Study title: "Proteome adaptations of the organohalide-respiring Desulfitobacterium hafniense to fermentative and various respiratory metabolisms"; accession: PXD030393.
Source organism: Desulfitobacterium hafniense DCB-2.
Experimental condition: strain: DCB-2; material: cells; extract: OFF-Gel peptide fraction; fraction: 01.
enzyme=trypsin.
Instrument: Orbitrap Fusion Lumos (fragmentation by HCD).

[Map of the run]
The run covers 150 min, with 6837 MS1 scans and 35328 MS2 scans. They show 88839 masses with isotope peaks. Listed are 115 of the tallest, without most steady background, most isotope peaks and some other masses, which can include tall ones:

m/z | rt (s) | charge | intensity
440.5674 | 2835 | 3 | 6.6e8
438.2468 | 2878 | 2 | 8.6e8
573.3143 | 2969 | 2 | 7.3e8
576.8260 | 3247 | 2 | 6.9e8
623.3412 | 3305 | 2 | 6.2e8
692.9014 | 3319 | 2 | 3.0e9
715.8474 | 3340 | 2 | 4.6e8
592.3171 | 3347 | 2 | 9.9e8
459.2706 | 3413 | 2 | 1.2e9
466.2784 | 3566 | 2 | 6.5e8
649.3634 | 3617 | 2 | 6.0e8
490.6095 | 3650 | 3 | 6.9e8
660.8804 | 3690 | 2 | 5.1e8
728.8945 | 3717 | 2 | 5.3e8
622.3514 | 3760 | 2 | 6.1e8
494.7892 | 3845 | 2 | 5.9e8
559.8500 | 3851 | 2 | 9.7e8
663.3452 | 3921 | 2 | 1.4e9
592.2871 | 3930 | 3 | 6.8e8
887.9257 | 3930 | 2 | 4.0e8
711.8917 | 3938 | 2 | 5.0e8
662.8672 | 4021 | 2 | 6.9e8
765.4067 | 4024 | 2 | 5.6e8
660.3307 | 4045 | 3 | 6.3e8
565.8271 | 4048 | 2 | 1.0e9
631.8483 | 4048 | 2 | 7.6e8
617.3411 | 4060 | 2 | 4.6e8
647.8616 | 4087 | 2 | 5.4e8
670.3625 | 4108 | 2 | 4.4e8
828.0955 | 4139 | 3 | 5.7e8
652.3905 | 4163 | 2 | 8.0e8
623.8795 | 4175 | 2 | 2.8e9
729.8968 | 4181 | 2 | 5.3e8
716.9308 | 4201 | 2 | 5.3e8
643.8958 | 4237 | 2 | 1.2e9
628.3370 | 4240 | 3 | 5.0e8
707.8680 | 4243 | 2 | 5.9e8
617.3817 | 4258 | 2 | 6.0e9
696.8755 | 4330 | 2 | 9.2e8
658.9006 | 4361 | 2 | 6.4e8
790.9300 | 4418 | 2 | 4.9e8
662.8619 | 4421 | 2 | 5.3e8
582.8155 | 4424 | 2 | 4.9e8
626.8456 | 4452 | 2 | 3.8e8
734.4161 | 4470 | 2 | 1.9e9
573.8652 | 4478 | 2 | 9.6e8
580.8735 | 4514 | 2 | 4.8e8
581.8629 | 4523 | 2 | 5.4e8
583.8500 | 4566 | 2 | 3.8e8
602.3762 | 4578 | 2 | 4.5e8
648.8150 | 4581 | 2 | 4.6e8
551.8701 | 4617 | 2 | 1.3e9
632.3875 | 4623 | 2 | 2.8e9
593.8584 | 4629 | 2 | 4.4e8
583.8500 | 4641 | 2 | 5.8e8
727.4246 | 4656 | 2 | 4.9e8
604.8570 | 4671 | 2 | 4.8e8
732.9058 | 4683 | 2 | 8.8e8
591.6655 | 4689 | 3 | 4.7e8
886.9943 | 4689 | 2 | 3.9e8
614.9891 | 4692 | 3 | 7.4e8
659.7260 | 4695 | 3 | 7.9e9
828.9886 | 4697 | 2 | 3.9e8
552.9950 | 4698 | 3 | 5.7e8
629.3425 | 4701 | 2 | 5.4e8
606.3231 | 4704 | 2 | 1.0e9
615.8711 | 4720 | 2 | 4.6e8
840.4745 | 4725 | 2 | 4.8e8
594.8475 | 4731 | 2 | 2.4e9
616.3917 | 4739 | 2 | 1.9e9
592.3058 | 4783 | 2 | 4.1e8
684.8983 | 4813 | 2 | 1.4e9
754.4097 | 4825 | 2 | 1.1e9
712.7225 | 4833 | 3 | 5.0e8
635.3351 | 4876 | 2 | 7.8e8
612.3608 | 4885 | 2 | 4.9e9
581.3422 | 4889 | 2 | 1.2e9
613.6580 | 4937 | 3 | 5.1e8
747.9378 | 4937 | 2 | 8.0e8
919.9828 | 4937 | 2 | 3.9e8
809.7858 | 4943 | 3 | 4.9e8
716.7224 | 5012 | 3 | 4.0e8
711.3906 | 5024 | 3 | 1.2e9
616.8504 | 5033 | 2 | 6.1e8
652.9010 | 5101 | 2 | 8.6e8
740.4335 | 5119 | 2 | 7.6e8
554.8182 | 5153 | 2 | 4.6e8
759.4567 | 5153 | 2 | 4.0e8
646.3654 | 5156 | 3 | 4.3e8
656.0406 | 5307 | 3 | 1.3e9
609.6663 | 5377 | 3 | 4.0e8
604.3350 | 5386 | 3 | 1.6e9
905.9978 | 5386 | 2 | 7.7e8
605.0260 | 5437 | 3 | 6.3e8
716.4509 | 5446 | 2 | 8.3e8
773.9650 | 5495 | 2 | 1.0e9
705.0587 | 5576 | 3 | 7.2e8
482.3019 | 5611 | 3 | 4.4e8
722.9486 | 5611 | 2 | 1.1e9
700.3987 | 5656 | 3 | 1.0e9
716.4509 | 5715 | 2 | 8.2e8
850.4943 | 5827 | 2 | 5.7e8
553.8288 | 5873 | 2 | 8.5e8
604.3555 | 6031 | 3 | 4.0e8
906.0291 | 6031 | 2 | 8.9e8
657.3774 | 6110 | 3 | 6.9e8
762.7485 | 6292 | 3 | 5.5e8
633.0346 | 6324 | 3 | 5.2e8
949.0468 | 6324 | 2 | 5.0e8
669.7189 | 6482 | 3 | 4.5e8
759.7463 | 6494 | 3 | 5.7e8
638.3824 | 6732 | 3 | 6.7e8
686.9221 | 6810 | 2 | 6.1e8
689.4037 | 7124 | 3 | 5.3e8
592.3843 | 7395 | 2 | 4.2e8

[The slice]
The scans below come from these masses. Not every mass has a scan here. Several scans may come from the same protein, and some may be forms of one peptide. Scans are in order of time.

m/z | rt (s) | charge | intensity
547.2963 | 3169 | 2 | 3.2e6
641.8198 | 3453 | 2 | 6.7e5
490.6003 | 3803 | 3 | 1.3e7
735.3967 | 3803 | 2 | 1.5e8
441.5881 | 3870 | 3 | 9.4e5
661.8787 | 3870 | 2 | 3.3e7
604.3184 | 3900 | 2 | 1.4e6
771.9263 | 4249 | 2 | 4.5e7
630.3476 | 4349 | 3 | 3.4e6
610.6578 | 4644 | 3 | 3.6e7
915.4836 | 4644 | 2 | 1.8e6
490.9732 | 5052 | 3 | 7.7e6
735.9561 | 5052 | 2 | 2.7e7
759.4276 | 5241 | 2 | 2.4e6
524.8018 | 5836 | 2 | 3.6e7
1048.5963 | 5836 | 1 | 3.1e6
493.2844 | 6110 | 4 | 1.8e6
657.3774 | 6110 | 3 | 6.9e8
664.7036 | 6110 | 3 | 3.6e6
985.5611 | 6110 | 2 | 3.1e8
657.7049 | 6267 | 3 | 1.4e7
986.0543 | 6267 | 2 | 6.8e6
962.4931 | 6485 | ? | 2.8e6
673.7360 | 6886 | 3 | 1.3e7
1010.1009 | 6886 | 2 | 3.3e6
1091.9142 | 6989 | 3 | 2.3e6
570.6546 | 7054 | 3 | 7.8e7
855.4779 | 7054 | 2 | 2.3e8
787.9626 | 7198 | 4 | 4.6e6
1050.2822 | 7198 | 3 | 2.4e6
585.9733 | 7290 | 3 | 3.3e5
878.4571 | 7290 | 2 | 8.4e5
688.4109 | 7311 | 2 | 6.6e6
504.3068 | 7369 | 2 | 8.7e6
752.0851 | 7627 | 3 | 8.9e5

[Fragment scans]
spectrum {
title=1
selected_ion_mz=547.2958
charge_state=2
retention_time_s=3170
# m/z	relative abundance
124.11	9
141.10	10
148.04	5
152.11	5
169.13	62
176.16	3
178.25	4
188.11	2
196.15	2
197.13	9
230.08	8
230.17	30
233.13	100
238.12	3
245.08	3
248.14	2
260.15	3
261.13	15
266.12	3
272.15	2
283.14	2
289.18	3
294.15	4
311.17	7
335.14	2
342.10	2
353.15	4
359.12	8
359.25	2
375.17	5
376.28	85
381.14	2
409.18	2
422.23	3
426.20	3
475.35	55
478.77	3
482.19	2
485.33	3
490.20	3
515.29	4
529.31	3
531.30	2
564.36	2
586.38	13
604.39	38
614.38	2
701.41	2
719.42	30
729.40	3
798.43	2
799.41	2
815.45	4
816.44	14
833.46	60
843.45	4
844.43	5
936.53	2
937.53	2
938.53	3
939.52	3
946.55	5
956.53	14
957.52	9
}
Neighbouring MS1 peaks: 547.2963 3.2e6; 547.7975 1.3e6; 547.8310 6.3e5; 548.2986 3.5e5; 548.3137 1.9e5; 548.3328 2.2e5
Putative IDs:
1) M(ox)INDEVK(tmt) 99%
Protein: Pyridoxamine 5'-phosphate oxidase-related FMN-binding (Dhaf_0013, B8FXX7)
Assignments:
  376.28 y_1
  475.35 y_2
  604.39 y_3
  719.42 y_4
  833.46 y_5
  946.55 y_6
  261.13 b_2
  375.17 b_3
  490.20 b_4
  359.25 y_1-NH3
  586.38 y_3-H2O
  701.41 y_4-H2O
  815.45 y_5-H2O
  816.44 y_5-NH3
  197.13 b_2-CH4SO
  311.17 b_3-CH4SO
  426.20 b_4-CH4SO
  233.13 a_2
  230.08 internal-ND
  245.08 internal-DE
  359.12 internal-NDE
  230.17 cleaved tag

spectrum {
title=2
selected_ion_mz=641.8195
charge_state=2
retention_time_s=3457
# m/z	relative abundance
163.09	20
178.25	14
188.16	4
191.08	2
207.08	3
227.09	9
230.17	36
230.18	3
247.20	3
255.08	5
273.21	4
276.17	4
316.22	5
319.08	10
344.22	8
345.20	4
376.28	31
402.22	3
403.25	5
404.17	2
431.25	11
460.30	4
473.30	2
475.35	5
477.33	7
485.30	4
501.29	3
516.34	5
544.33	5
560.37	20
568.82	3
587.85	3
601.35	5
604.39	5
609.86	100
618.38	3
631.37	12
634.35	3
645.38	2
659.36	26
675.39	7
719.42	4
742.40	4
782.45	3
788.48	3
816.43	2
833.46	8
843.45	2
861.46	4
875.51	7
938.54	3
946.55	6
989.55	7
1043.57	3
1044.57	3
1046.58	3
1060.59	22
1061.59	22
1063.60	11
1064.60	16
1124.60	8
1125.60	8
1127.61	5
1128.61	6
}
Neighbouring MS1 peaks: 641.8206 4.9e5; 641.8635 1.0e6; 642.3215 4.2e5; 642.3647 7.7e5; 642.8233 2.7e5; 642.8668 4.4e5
Relative to scan 1, this peptide measures about 189.05 Da heavier. The peaks in common include that scan's y_1, y_2, y_3, y_4, y_5 and y_6.
Putative IDs:
1) (ac)-M(ox)M(ox)INDEVK(tmt) 90%
Protein: Pyridoxamine 5'-phosphate oxidase-related FMN-binding (Dhaf_0013, B8FXX7)
Assignments:
  376.28 y_1
  475.35 y_2
  604.39 y_3
  719.42 y_4
  833.46 y_5
  946.55 y_6
  816.43 y_5-NH3
  319.08 b_2-H2O
  230.17 cleaved tag

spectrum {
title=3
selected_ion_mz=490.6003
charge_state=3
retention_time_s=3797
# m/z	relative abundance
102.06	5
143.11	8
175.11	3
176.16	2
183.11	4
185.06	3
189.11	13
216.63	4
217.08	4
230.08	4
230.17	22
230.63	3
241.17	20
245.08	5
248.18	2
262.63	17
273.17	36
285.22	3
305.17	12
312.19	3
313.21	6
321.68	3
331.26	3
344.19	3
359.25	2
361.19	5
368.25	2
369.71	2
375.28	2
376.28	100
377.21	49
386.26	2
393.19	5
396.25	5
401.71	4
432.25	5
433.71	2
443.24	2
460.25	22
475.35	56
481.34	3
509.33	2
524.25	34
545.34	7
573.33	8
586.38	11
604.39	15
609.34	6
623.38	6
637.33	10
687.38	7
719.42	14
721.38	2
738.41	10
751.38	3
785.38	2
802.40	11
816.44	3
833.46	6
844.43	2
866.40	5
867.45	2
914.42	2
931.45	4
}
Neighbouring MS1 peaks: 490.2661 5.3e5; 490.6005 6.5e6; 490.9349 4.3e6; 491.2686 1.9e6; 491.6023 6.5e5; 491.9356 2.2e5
Against scan 2, this peptide measures about 187.15 Da heavier. Shared peaks include that scan's y_1, y_2, y_3, y_4 and y_5.
Putative IDs:
1) (tmt)-M(ox)M(ox)INDEVK(tmt) 99%
Protein: Pyridoxamine 5'-phosphate oxidase-related FMN-binding (Dhaf_0013, B8FXX7)
Assignments:
  376.28 y_1
  475.35 y_2
  604.39 y_3
  719.42 y_4
  833.46 y_5
  377.21 b_1
  524.25 b_2
  637.33 b_3
  751.38 b_4
  866.40 b_5
  359.25 y_1-NH3
  586.38 y_3-H2O
  816.44 y_5-NH3
  460.25 b_2-CH4SO
  573.33 b_3-CH4SO
  687.38 b_4-CH4SO
  802.40 b_5-CH4SO
  931.45 b_6-CH4SO
  609.34 a_3
  217.08 internal-DE-CO
  230.08 internal-ND
  245.08 internal-DE
  102.06 E immonium
  230.17 cleaved tag

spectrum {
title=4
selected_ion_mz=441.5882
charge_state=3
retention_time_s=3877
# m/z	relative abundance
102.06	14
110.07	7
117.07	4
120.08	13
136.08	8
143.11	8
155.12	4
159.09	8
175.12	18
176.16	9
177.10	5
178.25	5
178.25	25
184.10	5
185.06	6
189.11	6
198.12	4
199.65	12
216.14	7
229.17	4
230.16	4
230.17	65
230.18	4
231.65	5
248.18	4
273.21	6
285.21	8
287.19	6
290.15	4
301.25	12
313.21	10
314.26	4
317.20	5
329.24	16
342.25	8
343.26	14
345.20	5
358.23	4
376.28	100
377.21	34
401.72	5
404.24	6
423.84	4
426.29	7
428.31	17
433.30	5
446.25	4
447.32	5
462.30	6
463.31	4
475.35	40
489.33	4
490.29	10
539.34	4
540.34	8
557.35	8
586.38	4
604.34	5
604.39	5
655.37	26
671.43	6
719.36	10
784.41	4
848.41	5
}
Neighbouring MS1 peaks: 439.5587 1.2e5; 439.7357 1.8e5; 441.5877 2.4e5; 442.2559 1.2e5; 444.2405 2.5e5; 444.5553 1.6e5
Against scan 1, this peptide measures about 229.17 Da heavier. The peaks in common include that scan's y_1, y_2 and y_3. Moved by the same mass: scan 1's b_2 to 490.29, b_3 to 604.34, b_4 to 719.36.
Putative IDs:
1) (tmt)-M(ox)INDEVK(tmt) 99%
Protein: Pyridoxamine 5'-phosphate oxidase-related FMN-binding (Dhaf_0013, B8FXX7)
Assignments:
  376.28 y_1
  475.35 y_2
  604.39 y_3
  377.21 b_1
  490.29 b_2
  604.34 b_3
  719.36 b_4
  848.41 b_5
  586.38 y_3-H2O
  426.29 b_2-CH4SO
  540.34 b_3-CH4SO
  655.37 b_4-CH4SO
  784.41 b_5-CH4SO
  462.30 a_2
  102.06 E immonium
  230.17 cleaved tag

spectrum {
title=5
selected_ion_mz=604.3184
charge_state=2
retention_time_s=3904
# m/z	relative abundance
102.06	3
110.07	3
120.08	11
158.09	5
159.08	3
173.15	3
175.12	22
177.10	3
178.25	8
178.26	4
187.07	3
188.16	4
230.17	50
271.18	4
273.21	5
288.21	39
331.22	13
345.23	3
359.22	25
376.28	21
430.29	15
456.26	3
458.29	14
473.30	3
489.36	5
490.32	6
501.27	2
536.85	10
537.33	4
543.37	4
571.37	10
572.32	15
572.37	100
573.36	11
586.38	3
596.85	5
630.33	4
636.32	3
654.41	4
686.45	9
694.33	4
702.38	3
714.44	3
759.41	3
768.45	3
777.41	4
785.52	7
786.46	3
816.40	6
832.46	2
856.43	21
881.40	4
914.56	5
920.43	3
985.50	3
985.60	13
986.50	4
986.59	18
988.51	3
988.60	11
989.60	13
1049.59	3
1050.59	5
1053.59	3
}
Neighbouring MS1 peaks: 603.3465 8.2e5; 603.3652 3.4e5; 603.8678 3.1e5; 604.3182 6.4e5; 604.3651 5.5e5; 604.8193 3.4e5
Putative IDs:
1) (tmt)-EM(ox)LEGDLR 98%
Protein: Phosphopentomutase (deoB, B8FPN5)
Assignments:
  175.12 y_1
  288.21 y_2
  702.38 y_6
  359.22 b_1
  920.43 b_6
  158.09 y_1-NH3
  271.18 y_2-NH3
  856.43 b_6-CH4SO
  331.22 a_1
  572.32 parent-CH4SO++
  102.06 E immonium
  230.17 cleaved tag

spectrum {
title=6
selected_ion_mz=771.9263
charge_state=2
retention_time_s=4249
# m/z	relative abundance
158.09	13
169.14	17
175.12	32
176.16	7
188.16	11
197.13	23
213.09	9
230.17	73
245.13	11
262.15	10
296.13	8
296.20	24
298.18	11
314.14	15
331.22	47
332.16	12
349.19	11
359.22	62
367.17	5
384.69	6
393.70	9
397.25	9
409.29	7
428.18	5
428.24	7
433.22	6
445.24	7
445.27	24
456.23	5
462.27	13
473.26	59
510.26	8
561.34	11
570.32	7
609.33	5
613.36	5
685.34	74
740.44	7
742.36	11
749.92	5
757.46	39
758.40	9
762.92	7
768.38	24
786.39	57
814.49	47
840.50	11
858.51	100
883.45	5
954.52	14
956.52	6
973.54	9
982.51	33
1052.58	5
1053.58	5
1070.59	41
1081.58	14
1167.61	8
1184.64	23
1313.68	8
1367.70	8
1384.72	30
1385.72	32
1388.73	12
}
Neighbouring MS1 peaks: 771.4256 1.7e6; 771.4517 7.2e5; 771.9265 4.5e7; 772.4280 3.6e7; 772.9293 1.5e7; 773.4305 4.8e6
Putative IDs:
1) (tmt)-ENPDTPVVLSSR 99%
Protein: Protein-arginine kinase (mcsB, B8G1T2)
Assignments:
  175.12 y_1
  262.15 y_2
  349.19 y_3
  462.27 y_4
  561.34 y_5
  757.46 y_7
  858.51 y_8
  973.54 y_9
  1070.59 y_10
  1184.64 y_11
  359.22 b_1
  473.26 b_2
  570.32 b_3
  685.34 b_4
  786.39 b_5
  883.45 b_6
  982.51 b_7
  1081.58 b_8
  158.09 y_1-NH3
  245.13 y_2-NH3
  332.16 y_3-NH3
  445.24 y_4-NH3
  740.44 y_7-NH3
  840.50 y_8-H2O
  956.52 y_9-NH3
  1052.58 y_10-H2O
  1167.61 y_11-NH3
  456.23 b_2-NH3
  768.38 b_5-H2O
  331.22 a_1
  445.27 a_2
  758.40 a_5
  954.52 a_7
  1053.58 a_8
  762.92 parent-H2O++
  169.14 internal-PV-CO
  197.13 internal-PV
  213.09 internal-PD
  296.13 internal-PDT-H2O
  296.20 internal-PVV
  298.18 internal-TPV
  314.14 internal-PDT
  397.25 internal-TPVV
  409.29 internal-PVVL
  428.18 internal-NPDT
  510.26 internal-PDTPV
  609.33 internal-PDTPVV
  230.17 cleaved tag

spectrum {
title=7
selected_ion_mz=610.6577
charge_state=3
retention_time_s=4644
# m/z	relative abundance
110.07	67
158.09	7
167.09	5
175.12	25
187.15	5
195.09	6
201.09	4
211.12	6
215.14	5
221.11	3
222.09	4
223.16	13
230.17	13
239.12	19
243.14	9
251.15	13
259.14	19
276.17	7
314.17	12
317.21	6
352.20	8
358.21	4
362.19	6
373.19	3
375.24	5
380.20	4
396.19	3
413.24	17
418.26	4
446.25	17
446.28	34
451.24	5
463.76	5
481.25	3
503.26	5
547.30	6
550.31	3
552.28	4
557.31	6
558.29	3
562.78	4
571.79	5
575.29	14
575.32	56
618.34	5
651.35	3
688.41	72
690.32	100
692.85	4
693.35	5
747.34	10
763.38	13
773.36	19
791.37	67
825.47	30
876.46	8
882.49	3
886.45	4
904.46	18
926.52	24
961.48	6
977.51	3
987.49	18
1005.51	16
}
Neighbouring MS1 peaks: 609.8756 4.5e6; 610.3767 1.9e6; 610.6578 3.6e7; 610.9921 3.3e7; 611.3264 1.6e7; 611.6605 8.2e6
Putative IDs:
1) (tmt)-SEEDTITHLEAVTR 99%
Protein: Protein-arginine kinase (mcsB, B8G1T2)
Assignments:
  175.12 y_1
  276.17 y_2
  375.24 y_3
  446.28 y_4
  575.32 y_5
  688.41 y_6
  825.47 y_7
  413.24 y_7++
  926.52 y_8
  463.76 y_8++
  317.21 b_1
  446.25 b_2
  575.29 b_3
  690.32 b_4
  791.37 b_5
  904.46 b_6
  1005.51 b_7
  571.79 b_8++
  692.85 b_10++
  158.09 y_1-NH3
  259.14 y_2-NH3
  358.21 y_3-NH3
  557.31 y_5-H2O
  558.29 y_5-NH3
  773.36 b_5-H2O
  886.45 b_6-H2O
  987.49 b_7-H2O
  562.78 b_8-H2O++
  418.26 a_2
  547.30 a_3
  763.38 a_5
  876.46 a_6
  977.51 a_7
  187.15 internal-TI-CO
  201.09 internal-EA
  211.12 internal-TH-CO
  215.14 internal-TI
  221.11 internal-TH-H2O
  223.16 internal-HL-CO
  239.12 internal-TH
  243.14 internal-LE
  251.15 internal-HL
  314.17 internal-LEA
  352.20 internal-ITH
  362.19 internal-HLE-H2O
  380.20 internal-HLE
  451.24 internal-HLEA
  481.25 internal-THLE
  110.07 H immonium
  230.17 cleaved tag
  693.35 b_10++ M+1

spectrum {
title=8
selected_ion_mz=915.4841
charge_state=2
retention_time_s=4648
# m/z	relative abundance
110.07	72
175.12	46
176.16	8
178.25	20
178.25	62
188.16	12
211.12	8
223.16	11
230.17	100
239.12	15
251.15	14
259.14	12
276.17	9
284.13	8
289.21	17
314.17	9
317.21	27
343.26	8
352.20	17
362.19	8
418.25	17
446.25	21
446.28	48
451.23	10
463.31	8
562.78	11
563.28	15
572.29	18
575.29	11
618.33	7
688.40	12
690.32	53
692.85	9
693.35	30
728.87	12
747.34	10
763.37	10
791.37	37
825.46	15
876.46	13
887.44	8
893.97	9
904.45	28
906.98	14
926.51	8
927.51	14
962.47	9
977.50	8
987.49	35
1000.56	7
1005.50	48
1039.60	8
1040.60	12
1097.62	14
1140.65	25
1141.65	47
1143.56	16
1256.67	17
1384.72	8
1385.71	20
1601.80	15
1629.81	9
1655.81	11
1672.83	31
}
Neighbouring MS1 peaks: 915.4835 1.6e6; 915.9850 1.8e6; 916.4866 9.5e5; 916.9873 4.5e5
Same neutral mass as scan 7, at another charge and at about the same time. Recurring here: scan 7's b_7, b_10++, y_1, y_2, y_4, y_6, y_7 and y_8.
Putative IDs:
1) (tmt)-SEEDTITHLEAVTR 99%
Protein: Protein-arginine kinase (mcsB, B8G1T2)
Assignments:
  175.12 y_1
  276.17 y_2
  446.28 y_4
  688.40 y_6
  825.46 y_7
  926.51 y_8
  1039.60 y_9
  1140.65 y_10
  1384.72 y_12
  317.21 b_1
  446.25 b_2
  575.29 b_3
  690.32 b_4
  791.37 b_5
  904.45 b_6
  1005.50 b_7
  692.85 b_10++
  259.14 y_2-NH3
  987.49 b_7-H2O
  562.78 b_8-H2O++
  289.21 a_1
  418.25 a_2
  763.37 a_5
  876.46 a_6
  977.50 a_7
  211.12 internal-TH-CO
  223.16 internal-HL-CO
  239.12 internal-TH
  251.15 internal-HL
  314.17 internal-LEA
  352.20 internal-ITH
  451.23 internal-HLEA
  110.07 H immonium
  230.17 cleaved tag
  563.28 b_8-H2O++ M+1

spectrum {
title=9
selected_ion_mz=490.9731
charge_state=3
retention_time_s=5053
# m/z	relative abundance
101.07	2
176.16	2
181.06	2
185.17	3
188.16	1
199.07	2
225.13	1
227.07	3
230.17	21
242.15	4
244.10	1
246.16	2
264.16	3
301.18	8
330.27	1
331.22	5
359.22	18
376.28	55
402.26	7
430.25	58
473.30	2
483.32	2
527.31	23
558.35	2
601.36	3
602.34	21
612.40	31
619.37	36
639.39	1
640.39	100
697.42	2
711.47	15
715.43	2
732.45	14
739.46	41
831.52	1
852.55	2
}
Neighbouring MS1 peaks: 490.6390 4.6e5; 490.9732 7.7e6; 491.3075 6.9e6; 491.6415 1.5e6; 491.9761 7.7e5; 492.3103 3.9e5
Putative IDs:
1) (tmt)-EAPLVLQDK(tmt) 99%
Protein: Protein-arginine kinase (mcsB, B8G1T2)
Assignments:
  376.28 y_1
  246.16 y_2++
  619.37 y_3
  732.45 y_4
  831.52 y_5
  359.22 b_1
  430.25 b_2
  527.31 b_3
  640.39 b_4
  739.46 b_5
  852.55 b_6
  473.30 y_2-H2O
  601.36 y_3-H2O
  602.34 y_3-NH3
  301.18 y_3-H2O++
  715.43 y_4-NH3
  331.22 a_1
  402.26 a_2
  612.40 a_4
  711.47 a_5
  242.15 internal-LQ
  244.10 internal-QD
  101.07 Q immonium
  230.17 cleaved tag

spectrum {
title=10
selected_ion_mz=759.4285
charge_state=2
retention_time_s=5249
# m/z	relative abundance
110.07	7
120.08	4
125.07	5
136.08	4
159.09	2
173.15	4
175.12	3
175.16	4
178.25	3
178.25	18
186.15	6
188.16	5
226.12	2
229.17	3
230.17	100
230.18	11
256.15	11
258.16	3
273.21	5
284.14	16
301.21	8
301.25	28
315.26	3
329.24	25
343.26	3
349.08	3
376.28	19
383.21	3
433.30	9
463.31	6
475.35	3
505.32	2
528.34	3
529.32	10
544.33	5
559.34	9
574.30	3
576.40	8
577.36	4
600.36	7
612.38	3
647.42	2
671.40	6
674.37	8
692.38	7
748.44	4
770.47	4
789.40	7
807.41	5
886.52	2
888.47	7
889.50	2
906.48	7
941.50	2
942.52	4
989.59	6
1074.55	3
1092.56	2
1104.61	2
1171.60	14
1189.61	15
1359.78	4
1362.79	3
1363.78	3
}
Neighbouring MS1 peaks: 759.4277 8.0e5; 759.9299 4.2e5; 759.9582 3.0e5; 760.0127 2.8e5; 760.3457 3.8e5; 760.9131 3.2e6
Putative IDs: unknown

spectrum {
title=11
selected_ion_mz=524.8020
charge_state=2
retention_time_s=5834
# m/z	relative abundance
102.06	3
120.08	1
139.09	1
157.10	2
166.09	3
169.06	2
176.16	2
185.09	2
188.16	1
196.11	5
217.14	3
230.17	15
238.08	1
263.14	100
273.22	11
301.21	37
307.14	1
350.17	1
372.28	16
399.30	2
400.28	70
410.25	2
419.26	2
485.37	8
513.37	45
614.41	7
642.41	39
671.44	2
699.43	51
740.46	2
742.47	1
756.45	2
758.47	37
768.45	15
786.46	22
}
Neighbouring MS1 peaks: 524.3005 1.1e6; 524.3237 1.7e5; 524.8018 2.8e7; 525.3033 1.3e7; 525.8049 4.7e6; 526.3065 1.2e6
Putative IDs:
1) (tmt)-AVIEGSPF 99%
Protein: Pyridoxamine 5'-phosphate oxidase-related FMN-binding (Dhaf_0013, B8FXX7)
Assignments:
  166.09 y_1
  263.14 y_2
  350.17 y_3
  301.21 b_1
  400.28 b_2
  513.37 b_3
  642.41 b_4
  699.43 b_5
  786.46 b_6
  768.45 b_6-H2O
  273.22 a_1
  372.28 a_2
  485.37 a_3
  614.41 a_4
  671.44 a_5
  758.47 a_6
  157.10 internal-SP-CO
  185.09 internal-SP
  102.06 E immonium
  120.08 F immonium
  230.17 cleaved tag

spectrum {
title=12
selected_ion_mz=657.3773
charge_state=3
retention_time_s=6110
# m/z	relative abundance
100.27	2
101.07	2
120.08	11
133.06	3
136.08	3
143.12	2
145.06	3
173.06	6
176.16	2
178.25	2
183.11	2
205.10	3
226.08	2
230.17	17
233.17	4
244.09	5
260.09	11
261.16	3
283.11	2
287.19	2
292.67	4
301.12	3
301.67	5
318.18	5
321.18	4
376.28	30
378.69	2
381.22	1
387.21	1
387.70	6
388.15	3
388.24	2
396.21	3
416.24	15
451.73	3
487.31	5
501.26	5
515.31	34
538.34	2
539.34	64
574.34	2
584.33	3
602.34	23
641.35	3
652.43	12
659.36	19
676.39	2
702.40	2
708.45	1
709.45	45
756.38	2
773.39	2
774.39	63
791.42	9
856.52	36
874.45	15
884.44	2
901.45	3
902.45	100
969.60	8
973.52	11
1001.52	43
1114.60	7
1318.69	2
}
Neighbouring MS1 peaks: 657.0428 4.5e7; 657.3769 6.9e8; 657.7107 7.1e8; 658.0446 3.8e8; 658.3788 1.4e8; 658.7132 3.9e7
Putative IDs:
1) (tmt)-GEVSGDQVIFGIYK(tmt) 99%
Protein: Pyridoxamine 5'-phosphate oxidase-related FMN-binding (Dhaf_0013, B8FXX7)
Assignments:
  376.28 y_1
  539.34 y_2
  652.43 y_3
  709.45 y_4
  856.52 y_5
  969.60 y_6
  287.19 b_1
  416.24 b_2
  515.31 b_3
  602.34 b_4
  659.36 b_5
  774.39 b_6
  902.45 b_7
  1001.52 b_8
  1114.60 b_9
  1318.69 b_11
  676.39 y_10-NH3++
  584.33 b_4-H2O
  641.35 b_5-H2O
  756.38 b_6-H2O
  884.44 b_7-H2O
  388.24 a_2
  487.31 a_3
  574.34 a_4
  874.45 a_7
  973.52 a_8
  145.06 internal-SG
  173.06 internal-GD
  205.10 internal-FG
  233.17 internal-IF-CO
  244.09 internal-DQ
  260.09 internal-SGD
  261.16 internal-IF
  301.12 internal-GDQ
  318.18 internal-IFG
  388.15 internal-SGDQ
  101.07 Q immonium
  120.08 F immonium
  136.08 Y immonium
  230.17 cleaved tag

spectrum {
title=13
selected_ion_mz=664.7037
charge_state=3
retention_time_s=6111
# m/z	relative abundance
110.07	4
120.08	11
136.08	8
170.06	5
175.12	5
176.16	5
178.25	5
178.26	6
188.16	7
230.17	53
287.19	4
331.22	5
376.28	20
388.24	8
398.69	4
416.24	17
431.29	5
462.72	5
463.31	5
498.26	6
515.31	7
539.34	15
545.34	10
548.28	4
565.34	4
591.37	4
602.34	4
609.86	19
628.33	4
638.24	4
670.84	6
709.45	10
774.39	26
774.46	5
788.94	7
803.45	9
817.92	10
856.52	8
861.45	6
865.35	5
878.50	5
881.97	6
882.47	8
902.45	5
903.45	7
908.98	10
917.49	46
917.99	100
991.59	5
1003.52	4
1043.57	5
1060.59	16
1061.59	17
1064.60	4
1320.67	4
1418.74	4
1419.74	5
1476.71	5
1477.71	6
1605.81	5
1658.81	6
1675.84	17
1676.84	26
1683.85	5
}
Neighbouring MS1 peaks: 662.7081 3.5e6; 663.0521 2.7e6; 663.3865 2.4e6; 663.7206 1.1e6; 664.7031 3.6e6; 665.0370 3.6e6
Putative IDs: unidentified

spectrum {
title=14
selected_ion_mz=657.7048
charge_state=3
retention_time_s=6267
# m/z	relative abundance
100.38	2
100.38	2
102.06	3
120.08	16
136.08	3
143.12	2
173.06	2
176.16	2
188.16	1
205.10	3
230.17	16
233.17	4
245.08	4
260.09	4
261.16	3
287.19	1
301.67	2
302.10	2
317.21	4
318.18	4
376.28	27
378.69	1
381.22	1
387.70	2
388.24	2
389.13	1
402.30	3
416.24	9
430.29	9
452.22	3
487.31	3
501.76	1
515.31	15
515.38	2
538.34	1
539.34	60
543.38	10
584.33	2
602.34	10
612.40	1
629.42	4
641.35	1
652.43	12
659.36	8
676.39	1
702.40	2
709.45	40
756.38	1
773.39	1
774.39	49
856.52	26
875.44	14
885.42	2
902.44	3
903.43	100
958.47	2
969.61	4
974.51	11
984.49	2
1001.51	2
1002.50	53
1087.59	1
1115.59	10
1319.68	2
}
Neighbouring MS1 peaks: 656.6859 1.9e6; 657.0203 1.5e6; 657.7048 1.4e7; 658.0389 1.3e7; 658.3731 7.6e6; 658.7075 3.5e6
Against scan 12, this peptide measures about 0.98 Da heavier. Recurring here: scan 12's b_5, b_6, y_1, y_2, y_3, y_4, y_5 and y_6. Shifted by that mass: that scan's b_7 to 903.43, b_8 to 1002.50, b_9 to 1115.59, b_11 to 1319.68.
Putative IDs:
1) (tmt)-GEVSGDQ(deam)VIFGIYK(tmt) 99%
Protein: Pyridoxamine 5'-phosphate oxidase-related FMN-binding (Dhaf_0013, B8FXX7)
Assignments:
  376.28 y_1
  539.34 y_2
  652.43 y_3
  709.45 y_4
  856.52 y_5
  969.61 y_6
  287.19 b_1
  416.24 b_2
  515.31 b_3
  602.34 b_4
  659.36 b_5
  774.39 b_6
  903.43 b_7
  1002.50 b_8
  1115.59 b_9
  1319.68 b_11
  676.39 y_10-H2O++
  584.33 b_4-H2O
  641.35 b_5-H2O
  756.38 b_6-H2O
  885.42 b_7-H2O
  984.49 b_8-H2O
  388.24 a_2
  487.31 a_3
  875.44 a_7
  974.51 a_8
  1087.59 a_9
  173.06 internal-GD
  205.10 internal-FG
  233.17 internal-IF-CO
  245.08 internal-DQ(deam)
  260.09 internal-SGD
  261.16 internal-IF
  302.10 internal-GDQ(deam)
  318.18 internal-IFG
  389.13 internal-SGDQ(deam)
  102.06 E immonium
  120.08 F immonium
  136.08 Y immonium
  230.17 cleaved tag

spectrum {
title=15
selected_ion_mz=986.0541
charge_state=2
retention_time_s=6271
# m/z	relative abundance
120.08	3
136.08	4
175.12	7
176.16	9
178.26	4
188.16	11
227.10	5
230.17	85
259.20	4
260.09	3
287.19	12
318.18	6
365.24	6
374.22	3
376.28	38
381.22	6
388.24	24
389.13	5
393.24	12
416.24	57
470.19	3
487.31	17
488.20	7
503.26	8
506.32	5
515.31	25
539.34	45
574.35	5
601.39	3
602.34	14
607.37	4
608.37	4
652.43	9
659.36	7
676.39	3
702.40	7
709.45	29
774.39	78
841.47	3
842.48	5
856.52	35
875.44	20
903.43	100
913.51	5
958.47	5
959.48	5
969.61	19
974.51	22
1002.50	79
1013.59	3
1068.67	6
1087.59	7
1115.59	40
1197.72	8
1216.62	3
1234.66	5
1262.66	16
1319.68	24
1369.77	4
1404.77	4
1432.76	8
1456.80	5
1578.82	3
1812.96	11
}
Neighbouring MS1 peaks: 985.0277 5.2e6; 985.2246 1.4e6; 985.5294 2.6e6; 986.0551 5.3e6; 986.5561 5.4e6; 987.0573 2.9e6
Same neutral mass as scan 14, at another charge and at about the same time. The peaks in common include that scan's b_9, b_11, y_1, y_2, y_3, y_4, y_5 and y_6.
Putative IDs:
1) (tmt)-GEVSGDQ(deam)VIFGIYK(tmt) 99%
Protein: Pyridoxamine 5'-phosphate oxidase-related FMN-binding (Dhaf_0013, B8FXX7)
Assignments:
  376.28 y_1
  539.34 y_2
  652.43 y_3
  709.45 y_4
  856.52 y_5
  969.61 y_6
  1068.67 y_7
  1197.72 y_8
  1369.77 y_10
  1456.80 y_11
  287.19 b_1
  416.24 b_2
  515.31 b_3
  602.34 b_4
  659.36 b_5
  774.39 b_6
  903.43 b_7
  1002.50 b_8
  1115.59 b_9
  1262.66 b_10
  1319.68 b_11
  1432.76 b_12
  676.39 y_10-H2O++
  259.20 a_1
  388.24 a_2
  487.31 a_3
  574.35 a_4
  875.44 a_7
  974.51 a_8
  1087.59 a_9
  1234.66 a_10
  1404.77 a_12
  260.09 internal-SGD
  318.18 internal-IFG
  389.13 internal-SGDQ(deam)
  120.08 F immonium
  136.08 Y immonium
  230.17 cleaved tag

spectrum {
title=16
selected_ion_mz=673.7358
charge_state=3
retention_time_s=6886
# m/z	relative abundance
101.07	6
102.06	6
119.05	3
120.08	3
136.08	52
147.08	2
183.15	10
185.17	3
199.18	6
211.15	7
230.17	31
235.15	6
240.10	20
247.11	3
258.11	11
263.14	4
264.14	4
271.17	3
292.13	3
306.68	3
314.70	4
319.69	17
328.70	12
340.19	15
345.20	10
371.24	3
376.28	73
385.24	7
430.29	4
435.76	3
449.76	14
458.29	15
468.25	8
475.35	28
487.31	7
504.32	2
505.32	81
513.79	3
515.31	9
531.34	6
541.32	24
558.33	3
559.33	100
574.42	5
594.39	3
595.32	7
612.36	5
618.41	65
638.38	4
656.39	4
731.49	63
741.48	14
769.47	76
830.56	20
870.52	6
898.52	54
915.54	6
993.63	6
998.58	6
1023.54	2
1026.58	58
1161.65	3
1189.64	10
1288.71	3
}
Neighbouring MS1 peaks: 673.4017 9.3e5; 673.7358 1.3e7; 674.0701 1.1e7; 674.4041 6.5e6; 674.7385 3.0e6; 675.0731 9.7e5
Putative IDs:
1) (tmt)-DLTPIEQYVLIEK(tmt) 99%
Protein: Protein-arginine kinase (mcsB, B8G1T2)
Assignments:
  376.28 y_1
  505.32 y_2
  618.41 y_3
  731.49 y_4
  830.56 y_5
  993.63 y_6
  345.20 b_1
  458.29 b_2
  559.33 b_3
  656.39 b_4
  769.47 b_5
  898.52 b_6
  1026.58 b_7
  1189.64 b_8
  1288.71 b_9
  487.31 y_2-H2O
  541.32 b_3-H2O
  638.38 b_4-H2O
  430.29 a_2
  531.34 a_3
  741.48 a_5
  870.52 a_6
  998.58 a_7
  1161.65 a_8
  183.15 internal-PI-CO
  211.15 internal-PI
  235.15 internal-YV-CO
  240.10 internal-EQ-H2O
  258.11 internal-EQ
  263.14 internal-YV
  264.14 internal-QY-CO
  292.13 internal-QY
  340.19 internal-PIE
  468.25 internal-PIEQ
  101.07 Q immonium
  102.06 E immonium
  136.08 Y immonium
  230.17 cleaved tag

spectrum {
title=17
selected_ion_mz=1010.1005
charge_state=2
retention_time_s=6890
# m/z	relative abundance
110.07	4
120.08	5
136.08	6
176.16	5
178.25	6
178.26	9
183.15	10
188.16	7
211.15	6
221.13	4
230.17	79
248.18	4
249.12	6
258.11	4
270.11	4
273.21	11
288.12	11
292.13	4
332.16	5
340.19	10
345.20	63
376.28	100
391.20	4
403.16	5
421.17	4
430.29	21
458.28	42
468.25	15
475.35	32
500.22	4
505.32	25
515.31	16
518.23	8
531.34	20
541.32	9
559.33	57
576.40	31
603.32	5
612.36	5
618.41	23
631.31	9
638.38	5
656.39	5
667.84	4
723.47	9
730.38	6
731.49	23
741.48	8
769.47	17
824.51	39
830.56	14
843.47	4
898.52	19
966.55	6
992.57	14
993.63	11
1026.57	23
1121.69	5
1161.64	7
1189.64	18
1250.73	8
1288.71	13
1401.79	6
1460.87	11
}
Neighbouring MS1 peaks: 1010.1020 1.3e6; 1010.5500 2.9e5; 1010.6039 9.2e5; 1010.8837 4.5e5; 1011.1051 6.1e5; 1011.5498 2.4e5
Same neutral mass as scan 16, in a different charge state and at about the same time. Shared peaks include that scan's b_8, b_9, y_1, y_2, y_3, y_4, y_5 and y_6.
Putative IDs:
1) (tmt)-DLTPIEQYVLIEK(tmt) 99%
Protein: Protein-arginine kinase (mcsB, B8G1T2)
Assignments:
  376.28 y_1
  505.32 y_2
  618.41 y_3
  731.49 y_4
  830.56 y_5
  993.63 y_6
  1121.69 y_7
  1250.73 y_8
  1460.87 y_10
  345.20 b_1
  458.28 b_2
  559.33 b_3
  656.39 b_4
  769.47 b_5
  898.52 b_6
  1026.57 b_7
  1189.64 b_8
  1288.71 b_9
  1401.79 b_10
  541.32 b_3-H2O
  638.38 b_4-H2O
  430.29 a_2
  531.34 a_3
  741.48 a_5
  1161.64 a_8
  183.15 internal-PI-CO
  211.15 internal-PI
  258.11 internal-EQ
  292.13 internal-QY
  340.19 internal-PIE
  391.20 internal-QYV
  403.16 internal-EQY-H2O
  421.17 internal-EQY
  468.25 internal-PIEQ
  631.31 internal-PIEQY
  730.38 internal-PIEQYV
  136.08 Y immonium
  230.17 cleaved tag

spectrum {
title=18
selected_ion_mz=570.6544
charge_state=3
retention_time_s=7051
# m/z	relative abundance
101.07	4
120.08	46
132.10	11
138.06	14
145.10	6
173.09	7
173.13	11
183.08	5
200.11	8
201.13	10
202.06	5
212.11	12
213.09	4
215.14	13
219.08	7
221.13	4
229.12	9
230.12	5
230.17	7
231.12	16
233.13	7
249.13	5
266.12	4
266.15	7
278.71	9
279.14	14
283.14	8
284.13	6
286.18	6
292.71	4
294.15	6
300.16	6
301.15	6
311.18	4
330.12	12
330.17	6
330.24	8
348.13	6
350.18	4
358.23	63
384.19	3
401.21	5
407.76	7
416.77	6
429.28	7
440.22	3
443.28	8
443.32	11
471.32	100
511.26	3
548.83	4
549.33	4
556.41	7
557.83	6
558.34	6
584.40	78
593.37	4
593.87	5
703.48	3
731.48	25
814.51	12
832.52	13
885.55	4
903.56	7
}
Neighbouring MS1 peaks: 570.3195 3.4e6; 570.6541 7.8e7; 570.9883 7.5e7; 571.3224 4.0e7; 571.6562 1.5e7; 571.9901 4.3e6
Putative IDs:
1) (tmt)-QLIFTAQTVEAM(ox)I 99%
Protein: Pyridoxamine 5'-phosphate oxidase-related FMN-binding (Dhaf_0013, B8FXX7)
Assignments:
  132.10 y_1
  279.14 y_2
  350.18 y_3
  358.23 b_1
  471.32 b_2
  584.40 b_3
  731.48 b_4
  832.52 b_5
  903.56 b_6
  215.14 y_2-CH4SO
  286.18 y_3-CH4SO
  814.51 b_5-H2O
  885.55 b_6-H2O
  330.24 a_1
  443.32 a_2
  556.41 a_3
  703.48 a_4
  145.10 internal-TA-CO
  173.09 internal-TA
  173.13 internal-TV-CO
  200.11 internal-AQ
  201.13 internal-TV
  212.11 internal-QT-H2O
  219.08 internal-AM(ox)
  221.13 internal-FT-CO
  229.12 internal-VE
  230.12 internal-QT
  231.12 internal-FT-H2O
  249.13 internal-FT
  283.14 internal-TAQ-H2O
  300.16 internal-VEA
  301.15 internal-TAQ
  330.12 internal-EAM(ox)-H2O
  330.17 internal-TVE
  348.13 internal-EAM(ox)
  401.21 internal-TVEA
  101.07 Q immonium
  120.08 F immonium
  230.17 cleaved tag

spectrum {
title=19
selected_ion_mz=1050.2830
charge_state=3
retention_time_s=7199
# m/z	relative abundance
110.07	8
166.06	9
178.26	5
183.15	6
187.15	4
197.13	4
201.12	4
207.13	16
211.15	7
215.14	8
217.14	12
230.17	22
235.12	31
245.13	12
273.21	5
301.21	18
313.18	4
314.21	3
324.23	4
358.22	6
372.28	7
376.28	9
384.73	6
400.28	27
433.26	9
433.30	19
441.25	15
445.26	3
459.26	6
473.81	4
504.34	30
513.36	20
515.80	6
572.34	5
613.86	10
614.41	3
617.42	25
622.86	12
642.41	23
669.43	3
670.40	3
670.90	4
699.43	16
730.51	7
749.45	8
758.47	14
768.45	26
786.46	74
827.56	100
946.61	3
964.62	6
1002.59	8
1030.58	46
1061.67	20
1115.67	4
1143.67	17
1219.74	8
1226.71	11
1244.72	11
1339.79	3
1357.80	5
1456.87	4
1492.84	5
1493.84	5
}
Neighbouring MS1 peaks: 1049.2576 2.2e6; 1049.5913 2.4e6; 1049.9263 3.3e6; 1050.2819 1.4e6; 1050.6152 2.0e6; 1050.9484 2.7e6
Against scan 11, the neutral mass is about 2100.24 Da heavier. The peaks in common include scan 11's b_1, b_2, b_3, b_4, b_5 and b_6.
Putative IDs:
1) (tmt)-AVIEGSPFITLVTVSADGTPHPIIAGK(tmt) 99%
Protein: Pyridoxamine 5'-phosphate oxidase-related FMN-binding (Dhaf_0013, B8FXX7)
Assignments:
  376.28 y_1
  433.30 y_2
  504.34 y_3
  617.42 y_4
  730.51 y_5
  827.56 y_6
  964.62 y_7
  1061.67 y_8
  1219.74 y_10
  1492.84 y_13
  301.21 b_1
  400.28 b_2
  513.36 b_3
  642.41 b_4
  699.43 b_5
  786.46 b_6
  1030.58 b_8
  1143.67 b_9
  1244.72 b_10
  1357.80 b_11
  1456.87 b_12
  768.45 b_6-H2O
  1226.71 b_10-H2O
  1339.79 b_11-H2O
  273.21 a_1
  372.28 a_2
  614.41 a_4
  758.47 a_6
  1002.59 a_8
  1115.67 a_9
  183.15 internal-PI-CO
  187.15 internal-IT-CO
  197.13 internal-IT-H2O
  201.12 internal-VT
  207.13 internal-PH-CO
  211.15 internal-PI
  215.14 internal-IT
  217.14 internal-PF-CO
  235.12 internal-PH
  245.13 internal-PF
  314.21 internal-TLV
  324.23 internal-PII
  358.22 internal-PFI
  445.26 internal-PHPI
  459.26 internal-PFIT
  110.07 H immonium
  230.17 cleaved tag
  1493.84 y_13 M+1

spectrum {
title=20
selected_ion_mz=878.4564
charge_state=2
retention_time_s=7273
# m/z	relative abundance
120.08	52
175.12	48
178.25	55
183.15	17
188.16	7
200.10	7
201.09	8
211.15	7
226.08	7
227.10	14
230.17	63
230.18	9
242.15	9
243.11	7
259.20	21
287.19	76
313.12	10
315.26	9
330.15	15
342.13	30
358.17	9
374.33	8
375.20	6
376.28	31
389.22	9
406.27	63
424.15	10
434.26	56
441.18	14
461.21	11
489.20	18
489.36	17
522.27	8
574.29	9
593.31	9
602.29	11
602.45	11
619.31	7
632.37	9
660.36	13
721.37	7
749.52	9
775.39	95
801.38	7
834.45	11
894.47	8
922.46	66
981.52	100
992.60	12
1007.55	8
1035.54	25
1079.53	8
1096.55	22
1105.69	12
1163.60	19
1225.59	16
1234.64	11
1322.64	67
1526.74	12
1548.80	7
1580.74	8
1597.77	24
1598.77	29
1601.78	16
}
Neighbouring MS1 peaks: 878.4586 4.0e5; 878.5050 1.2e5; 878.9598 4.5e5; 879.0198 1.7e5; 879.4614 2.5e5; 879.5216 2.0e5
Putative IDs:
1) (tmt)-GFPEDFLQAFAER 99%
Protein: Phosphopentomutase (deoB, B8FPN5)
Assignments:
  175.12 y_1
  375.20 y_3
  522.27 y_4
  593.31 y_5
  721.37 y_6
  834.45 y_7
  981.52 y_8
  1096.55 y_9
  1225.59 y_10
  1322.64 y_11
  287.19 b_1
  434.26 b_2
  660.36 b_4
  775.39 b_5
  922.46 b_6
  1035.54 b_7
  1163.60 b_8
  1234.64 b_9
  358.17 y_3-NH3
  1079.53 y_9-NH3
  259.20 a_1
  406.27 a_2
  632.37 a_4
  894.47 a_6
  1007.55 a_7
  200.10 internal-QA
  201.09 internal-AE
  227.10 internal-PE
  242.15 internal-LQ
  342.13 internal-PED
  389.22 internal-FLQ
  489.20 internal-FPED
  602.29 internal-PEDFL
  120.08 F immonium
  230.17 cleaved tag

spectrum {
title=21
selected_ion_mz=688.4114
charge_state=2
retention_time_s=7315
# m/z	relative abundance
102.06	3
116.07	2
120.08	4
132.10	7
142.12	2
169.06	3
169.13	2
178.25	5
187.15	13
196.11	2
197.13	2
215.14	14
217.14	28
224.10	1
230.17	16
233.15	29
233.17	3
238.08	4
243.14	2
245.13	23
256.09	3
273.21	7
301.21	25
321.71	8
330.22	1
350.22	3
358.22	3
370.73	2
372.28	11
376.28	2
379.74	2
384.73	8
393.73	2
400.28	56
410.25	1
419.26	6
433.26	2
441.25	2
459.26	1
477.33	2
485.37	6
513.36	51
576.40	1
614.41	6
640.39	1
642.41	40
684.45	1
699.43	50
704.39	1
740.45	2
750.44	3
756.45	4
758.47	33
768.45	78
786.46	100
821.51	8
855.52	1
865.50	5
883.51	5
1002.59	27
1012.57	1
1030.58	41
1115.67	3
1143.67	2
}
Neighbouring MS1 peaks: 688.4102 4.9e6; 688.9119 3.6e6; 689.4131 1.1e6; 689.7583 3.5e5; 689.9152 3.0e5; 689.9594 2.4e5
Compared with scan 11, the neutral mass is about 327.22 Da heavier. Recurring here: that scan's b_1, b_2, b_3, b_4, b_5 and b_6.
Putative IDs:
1) (tmt)-AVIEGSPFITL 99%
Protein: Pyridoxamine 5'-phosphate oxidase-related FMN-binding (Dhaf_0013, B8FXX7)
Assignments:
  132.10 y_1
  233.15 y_2
  301.21 b_1
  400.28 b_2
  513.36 b_3
  642.41 b_4
  699.43 b_5
  786.46 b_6
  883.51 b_7
  1030.58 b_8
  1143.67 b_9
  215.14 y_2-H2O
  768.45 b_6-H2O
  865.50 b_7-H2O
  1012.57 b_8-H2O
  273.21 a_1
  372.28 a_2
  485.37 a_3
  614.41 a_4
  758.47 a_6
  855.52 a_7
  1002.59 a_8
  1115.67 a_9
  217.14 internal-PF-CO
  243.14 internal-IE
  245.13 internal-PF
  358.22 internal-PFI
  459.26 internal-PFIT
  102.06 E immonium
  120.08 F immonium
  230.17 cleaved tag

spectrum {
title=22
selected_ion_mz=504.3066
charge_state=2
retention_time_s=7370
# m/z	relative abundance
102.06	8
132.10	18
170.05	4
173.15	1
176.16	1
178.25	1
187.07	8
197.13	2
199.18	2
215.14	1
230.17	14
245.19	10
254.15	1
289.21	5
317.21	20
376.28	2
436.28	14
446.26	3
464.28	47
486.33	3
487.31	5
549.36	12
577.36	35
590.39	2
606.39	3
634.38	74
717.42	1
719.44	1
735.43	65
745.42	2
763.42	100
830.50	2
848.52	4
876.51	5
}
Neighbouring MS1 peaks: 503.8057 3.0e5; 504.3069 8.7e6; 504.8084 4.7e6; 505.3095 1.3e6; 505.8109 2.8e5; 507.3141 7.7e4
Putative IDs:
1) (tmt)-SFLGELI 99%
Protein: Phosphopentomutase (deoB, B8FPN5)
Assignments:
  132.10 y_1
  245.19 y_2
  317.21 b_1
  464.28 b_2
  577.36 b_3
  634.38 b_4
  763.42 b_5
  876.51 b_6
  446.26 b_2-H2O
  745.42 b_5-H2O
  289.21 a_1
  436.28 a_2
  549.36 a_3
  606.39 a_4
  735.43 a_5
  848.52 a_6
  187.07 internal-GE
  102.06 E immonium
  230.17 cleaved tag

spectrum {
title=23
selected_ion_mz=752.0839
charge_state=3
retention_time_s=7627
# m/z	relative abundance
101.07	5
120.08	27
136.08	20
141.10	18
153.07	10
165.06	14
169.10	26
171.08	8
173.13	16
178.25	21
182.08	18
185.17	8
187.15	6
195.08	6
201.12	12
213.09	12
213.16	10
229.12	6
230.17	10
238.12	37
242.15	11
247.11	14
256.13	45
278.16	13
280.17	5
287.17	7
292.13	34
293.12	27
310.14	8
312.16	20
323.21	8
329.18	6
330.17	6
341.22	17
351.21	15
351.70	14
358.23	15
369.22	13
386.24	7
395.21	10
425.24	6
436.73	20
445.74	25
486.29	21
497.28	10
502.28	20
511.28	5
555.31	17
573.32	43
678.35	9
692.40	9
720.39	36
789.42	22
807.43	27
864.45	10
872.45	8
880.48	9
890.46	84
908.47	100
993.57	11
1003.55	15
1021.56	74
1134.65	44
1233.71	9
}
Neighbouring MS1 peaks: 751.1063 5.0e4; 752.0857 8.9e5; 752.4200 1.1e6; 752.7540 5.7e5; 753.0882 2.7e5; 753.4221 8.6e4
Putative IDs:
1) (tmt)-QQSFSTLLVETLPASLQY 99%
Protein: Protein-arginine kinase (mcsB, B8G1T2)
Assignments:
  182.08 y_1
  310.14 y_2
  678.35 y_6
  358.23 b_1
  486.29 b_2
  573.32 b_3
  720.39 b_4
  807.43 b_5
  908.47 b_6
  1021.56 b_7
  1134.65 b_8
  1233.71 b_9
  292.13 y_2-H2O
  293.12 y_2-NH3
  555.31 b_3-H2O
  789.42 b_5-H2O
  890.46 b_6-H2O
  1003.55 b_7-H2O
  692.40 a_4
  880.48 a_6
  993.57 a_7
  141.10 internal-PA-CO
  169.10 internal-PA
  173.13 internal-SL-CO
  185.17 internal-LV-CO
  201.12 internal-SL
  213.16 internal-LV
  229.12 internal-VE
  238.12 internal-PAS-H2O
  242.15 internal-LQ
  256.13 internal-PAS
  312.16 internal-VET-H2O
  329.18 internal-SLQ
  330.17 internal-VET
  369.22 internal-LPAS
  497.28 internal-PASLQ
  101.07 Q immonium
  120.08 F immonium
  136.08 Y immonium
  230.17 cleaved tag

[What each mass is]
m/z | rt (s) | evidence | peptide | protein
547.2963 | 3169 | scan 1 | M(ox)INDEVK(tmt) | Pyridoxamine 5'-phosphate oxidase-related FMN-binding (B8FXX7)
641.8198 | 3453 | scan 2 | (ac)-M(ox)M(ox)INDEVK(tmt) | Pyridoxamine 5'-phosphate oxidase-related FMN-binding (B8FXX7)
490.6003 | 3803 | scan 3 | (tmt)-M(ox)M(ox)INDEVK(tmt) | Pyridoxamine 5'-phosphate oxidase-related FMN-binding (B8FXX7)
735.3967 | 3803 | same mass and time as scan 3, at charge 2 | (tmt)-M(ox)M(ox)INDEVK(tmt) | Pyridoxamine 5'-phosphate oxidase-related FMN-binding (B8FXX7)
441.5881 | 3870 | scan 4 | (tmt)-M(ox)INDEVK(tmt) | Pyridoxamine 5'-phosphate oxidase-related FMN-binding (B8FXX7)
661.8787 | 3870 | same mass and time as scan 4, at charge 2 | (tmt)-M(ox)INDEVK(tmt) | Pyridoxamine 5'-phosphate oxidase-related FMN-binding (B8FXX7)
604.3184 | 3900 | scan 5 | (tmt)-EM(ox)LEGDLR | deoB
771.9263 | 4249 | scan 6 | (tmt)-ENPDTPVVLSSR | mcsB
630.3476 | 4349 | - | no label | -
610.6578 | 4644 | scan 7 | (tmt)-SEEDTITHLEAVTR | mcsB
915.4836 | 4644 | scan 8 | (tmt)-SEEDTITHLEAVTR | mcsB
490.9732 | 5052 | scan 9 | (tmt)-EAPLVLQDK(tmt) | mcsB
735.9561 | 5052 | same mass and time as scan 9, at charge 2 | (tmt)-EAPLVLQDK(tmt) | mcsB
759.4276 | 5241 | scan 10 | no label | -
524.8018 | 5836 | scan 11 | (tmt)-AVIEGSPF | Pyridoxamine 5'-phosphate oxidase-related FMN-binding (B8FXX7)
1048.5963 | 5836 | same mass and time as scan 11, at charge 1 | (tmt)-AVIEGSPF | Pyridoxamine 5'-phosphate oxidase-related FMN-binding (B8FXX7)
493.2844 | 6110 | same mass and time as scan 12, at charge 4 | (tmt)-GEVSGDQVIFGIYK(tmt) | Pyridoxamine 5'-phosphate oxidase-related FMN-binding (B8FXX7)
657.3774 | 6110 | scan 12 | (tmt)-GEVSGDQVIFGIYK(tmt) | Pyridoxamine 5'-phosphate oxidase-related FMN-binding (B8FXX7)
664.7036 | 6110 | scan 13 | no label | -
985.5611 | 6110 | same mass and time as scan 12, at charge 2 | (tmt)-GEVSGDQVIFGIYK(tmt) | Pyridoxamine 5'-phosphate oxidase-related FMN-binding (B8FXX7)
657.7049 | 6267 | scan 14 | (tmt)-GEVSGDQ(deam)VIFGIYK(tmt) | Pyridoxamine 5'-phosphate oxidase-related FMN-binding (B8FXX7)
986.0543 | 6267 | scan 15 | (tmt)-GEVSGDQ(deam)VIFGIYK(tmt) | Pyridoxamine 5'-phosphate oxidase-related FMN-binding (B8FXX7)
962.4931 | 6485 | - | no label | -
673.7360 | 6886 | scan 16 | (tmt)-DLTPIEQYVLIEK(tmt) | mcsB
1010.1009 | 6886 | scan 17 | (tmt)-DLTPIEQYVLIEK(tmt) | mcsB
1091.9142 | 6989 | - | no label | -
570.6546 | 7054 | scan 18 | (tmt)-QLIFTAQTVEAM(ox)I | Pyridoxamine 5'-phosphate oxidase-related FMN-binding (B8FXX7)
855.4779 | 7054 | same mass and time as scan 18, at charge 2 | (tmt)-QLIFTAQTVEAM(ox)I | Pyridoxamine 5'-phosphate oxidase-related FMN-binding (B8FXX7)
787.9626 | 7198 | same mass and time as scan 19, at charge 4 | (tmt)-AVIEGSPFITLVTVSADGTPHPIIAGK(tmt) | Pyridoxamine 5'-phosphate oxidase-related FMN-binding (B8FXX7)
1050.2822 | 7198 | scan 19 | (tmt)-AVIEGSPFITLVTVSADGTPHPIIAGK(tmt) | Pyridoxamine 5'-phosphate oxidase-related FMN-binding (B8FXX7)
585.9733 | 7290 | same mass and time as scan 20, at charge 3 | (tmt)-GFPEDFLQAFAER | deoB
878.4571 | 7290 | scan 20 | (tmt)-GFPEDFLQAFAER | deoB
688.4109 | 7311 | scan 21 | (tmt)-AVIEGSPFITL | Pyridoxamine 5'-phosphate oxidase-related FMN-binding (B8FXX7)
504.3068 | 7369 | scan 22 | (tmt)-SFLGELI | deoB
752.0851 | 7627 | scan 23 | (tmt)-QQSFSTLLVETLPASLQY | mcsB

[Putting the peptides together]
- Scans 1, 2, 3, 4, 11, 12, 14, 15, 18, 19 and 21: 7 peptides of Pyridoxamine 5'-phosphate oxidase-related FMN-binding (Dhaf_0013, B8FXX7). These scans cover residues 1-49 and 89-101 of its 101 residues.
- Scans 5, 20 and 22: 3 peptides of Phosphopentomutase (deoB, B8FPN5). These scans cover residues 104-116, 179-186 and 382-388 of its 388 residues.
- Scans 6, 7, 8, 9, 16, 17 and 23: 5 peptides of Protein-arginine kinase (mcsB, B8G1T2). These scans cover residues 16-27, 76-88, 230-243, 259-267 and 306-323 of its 350 residues.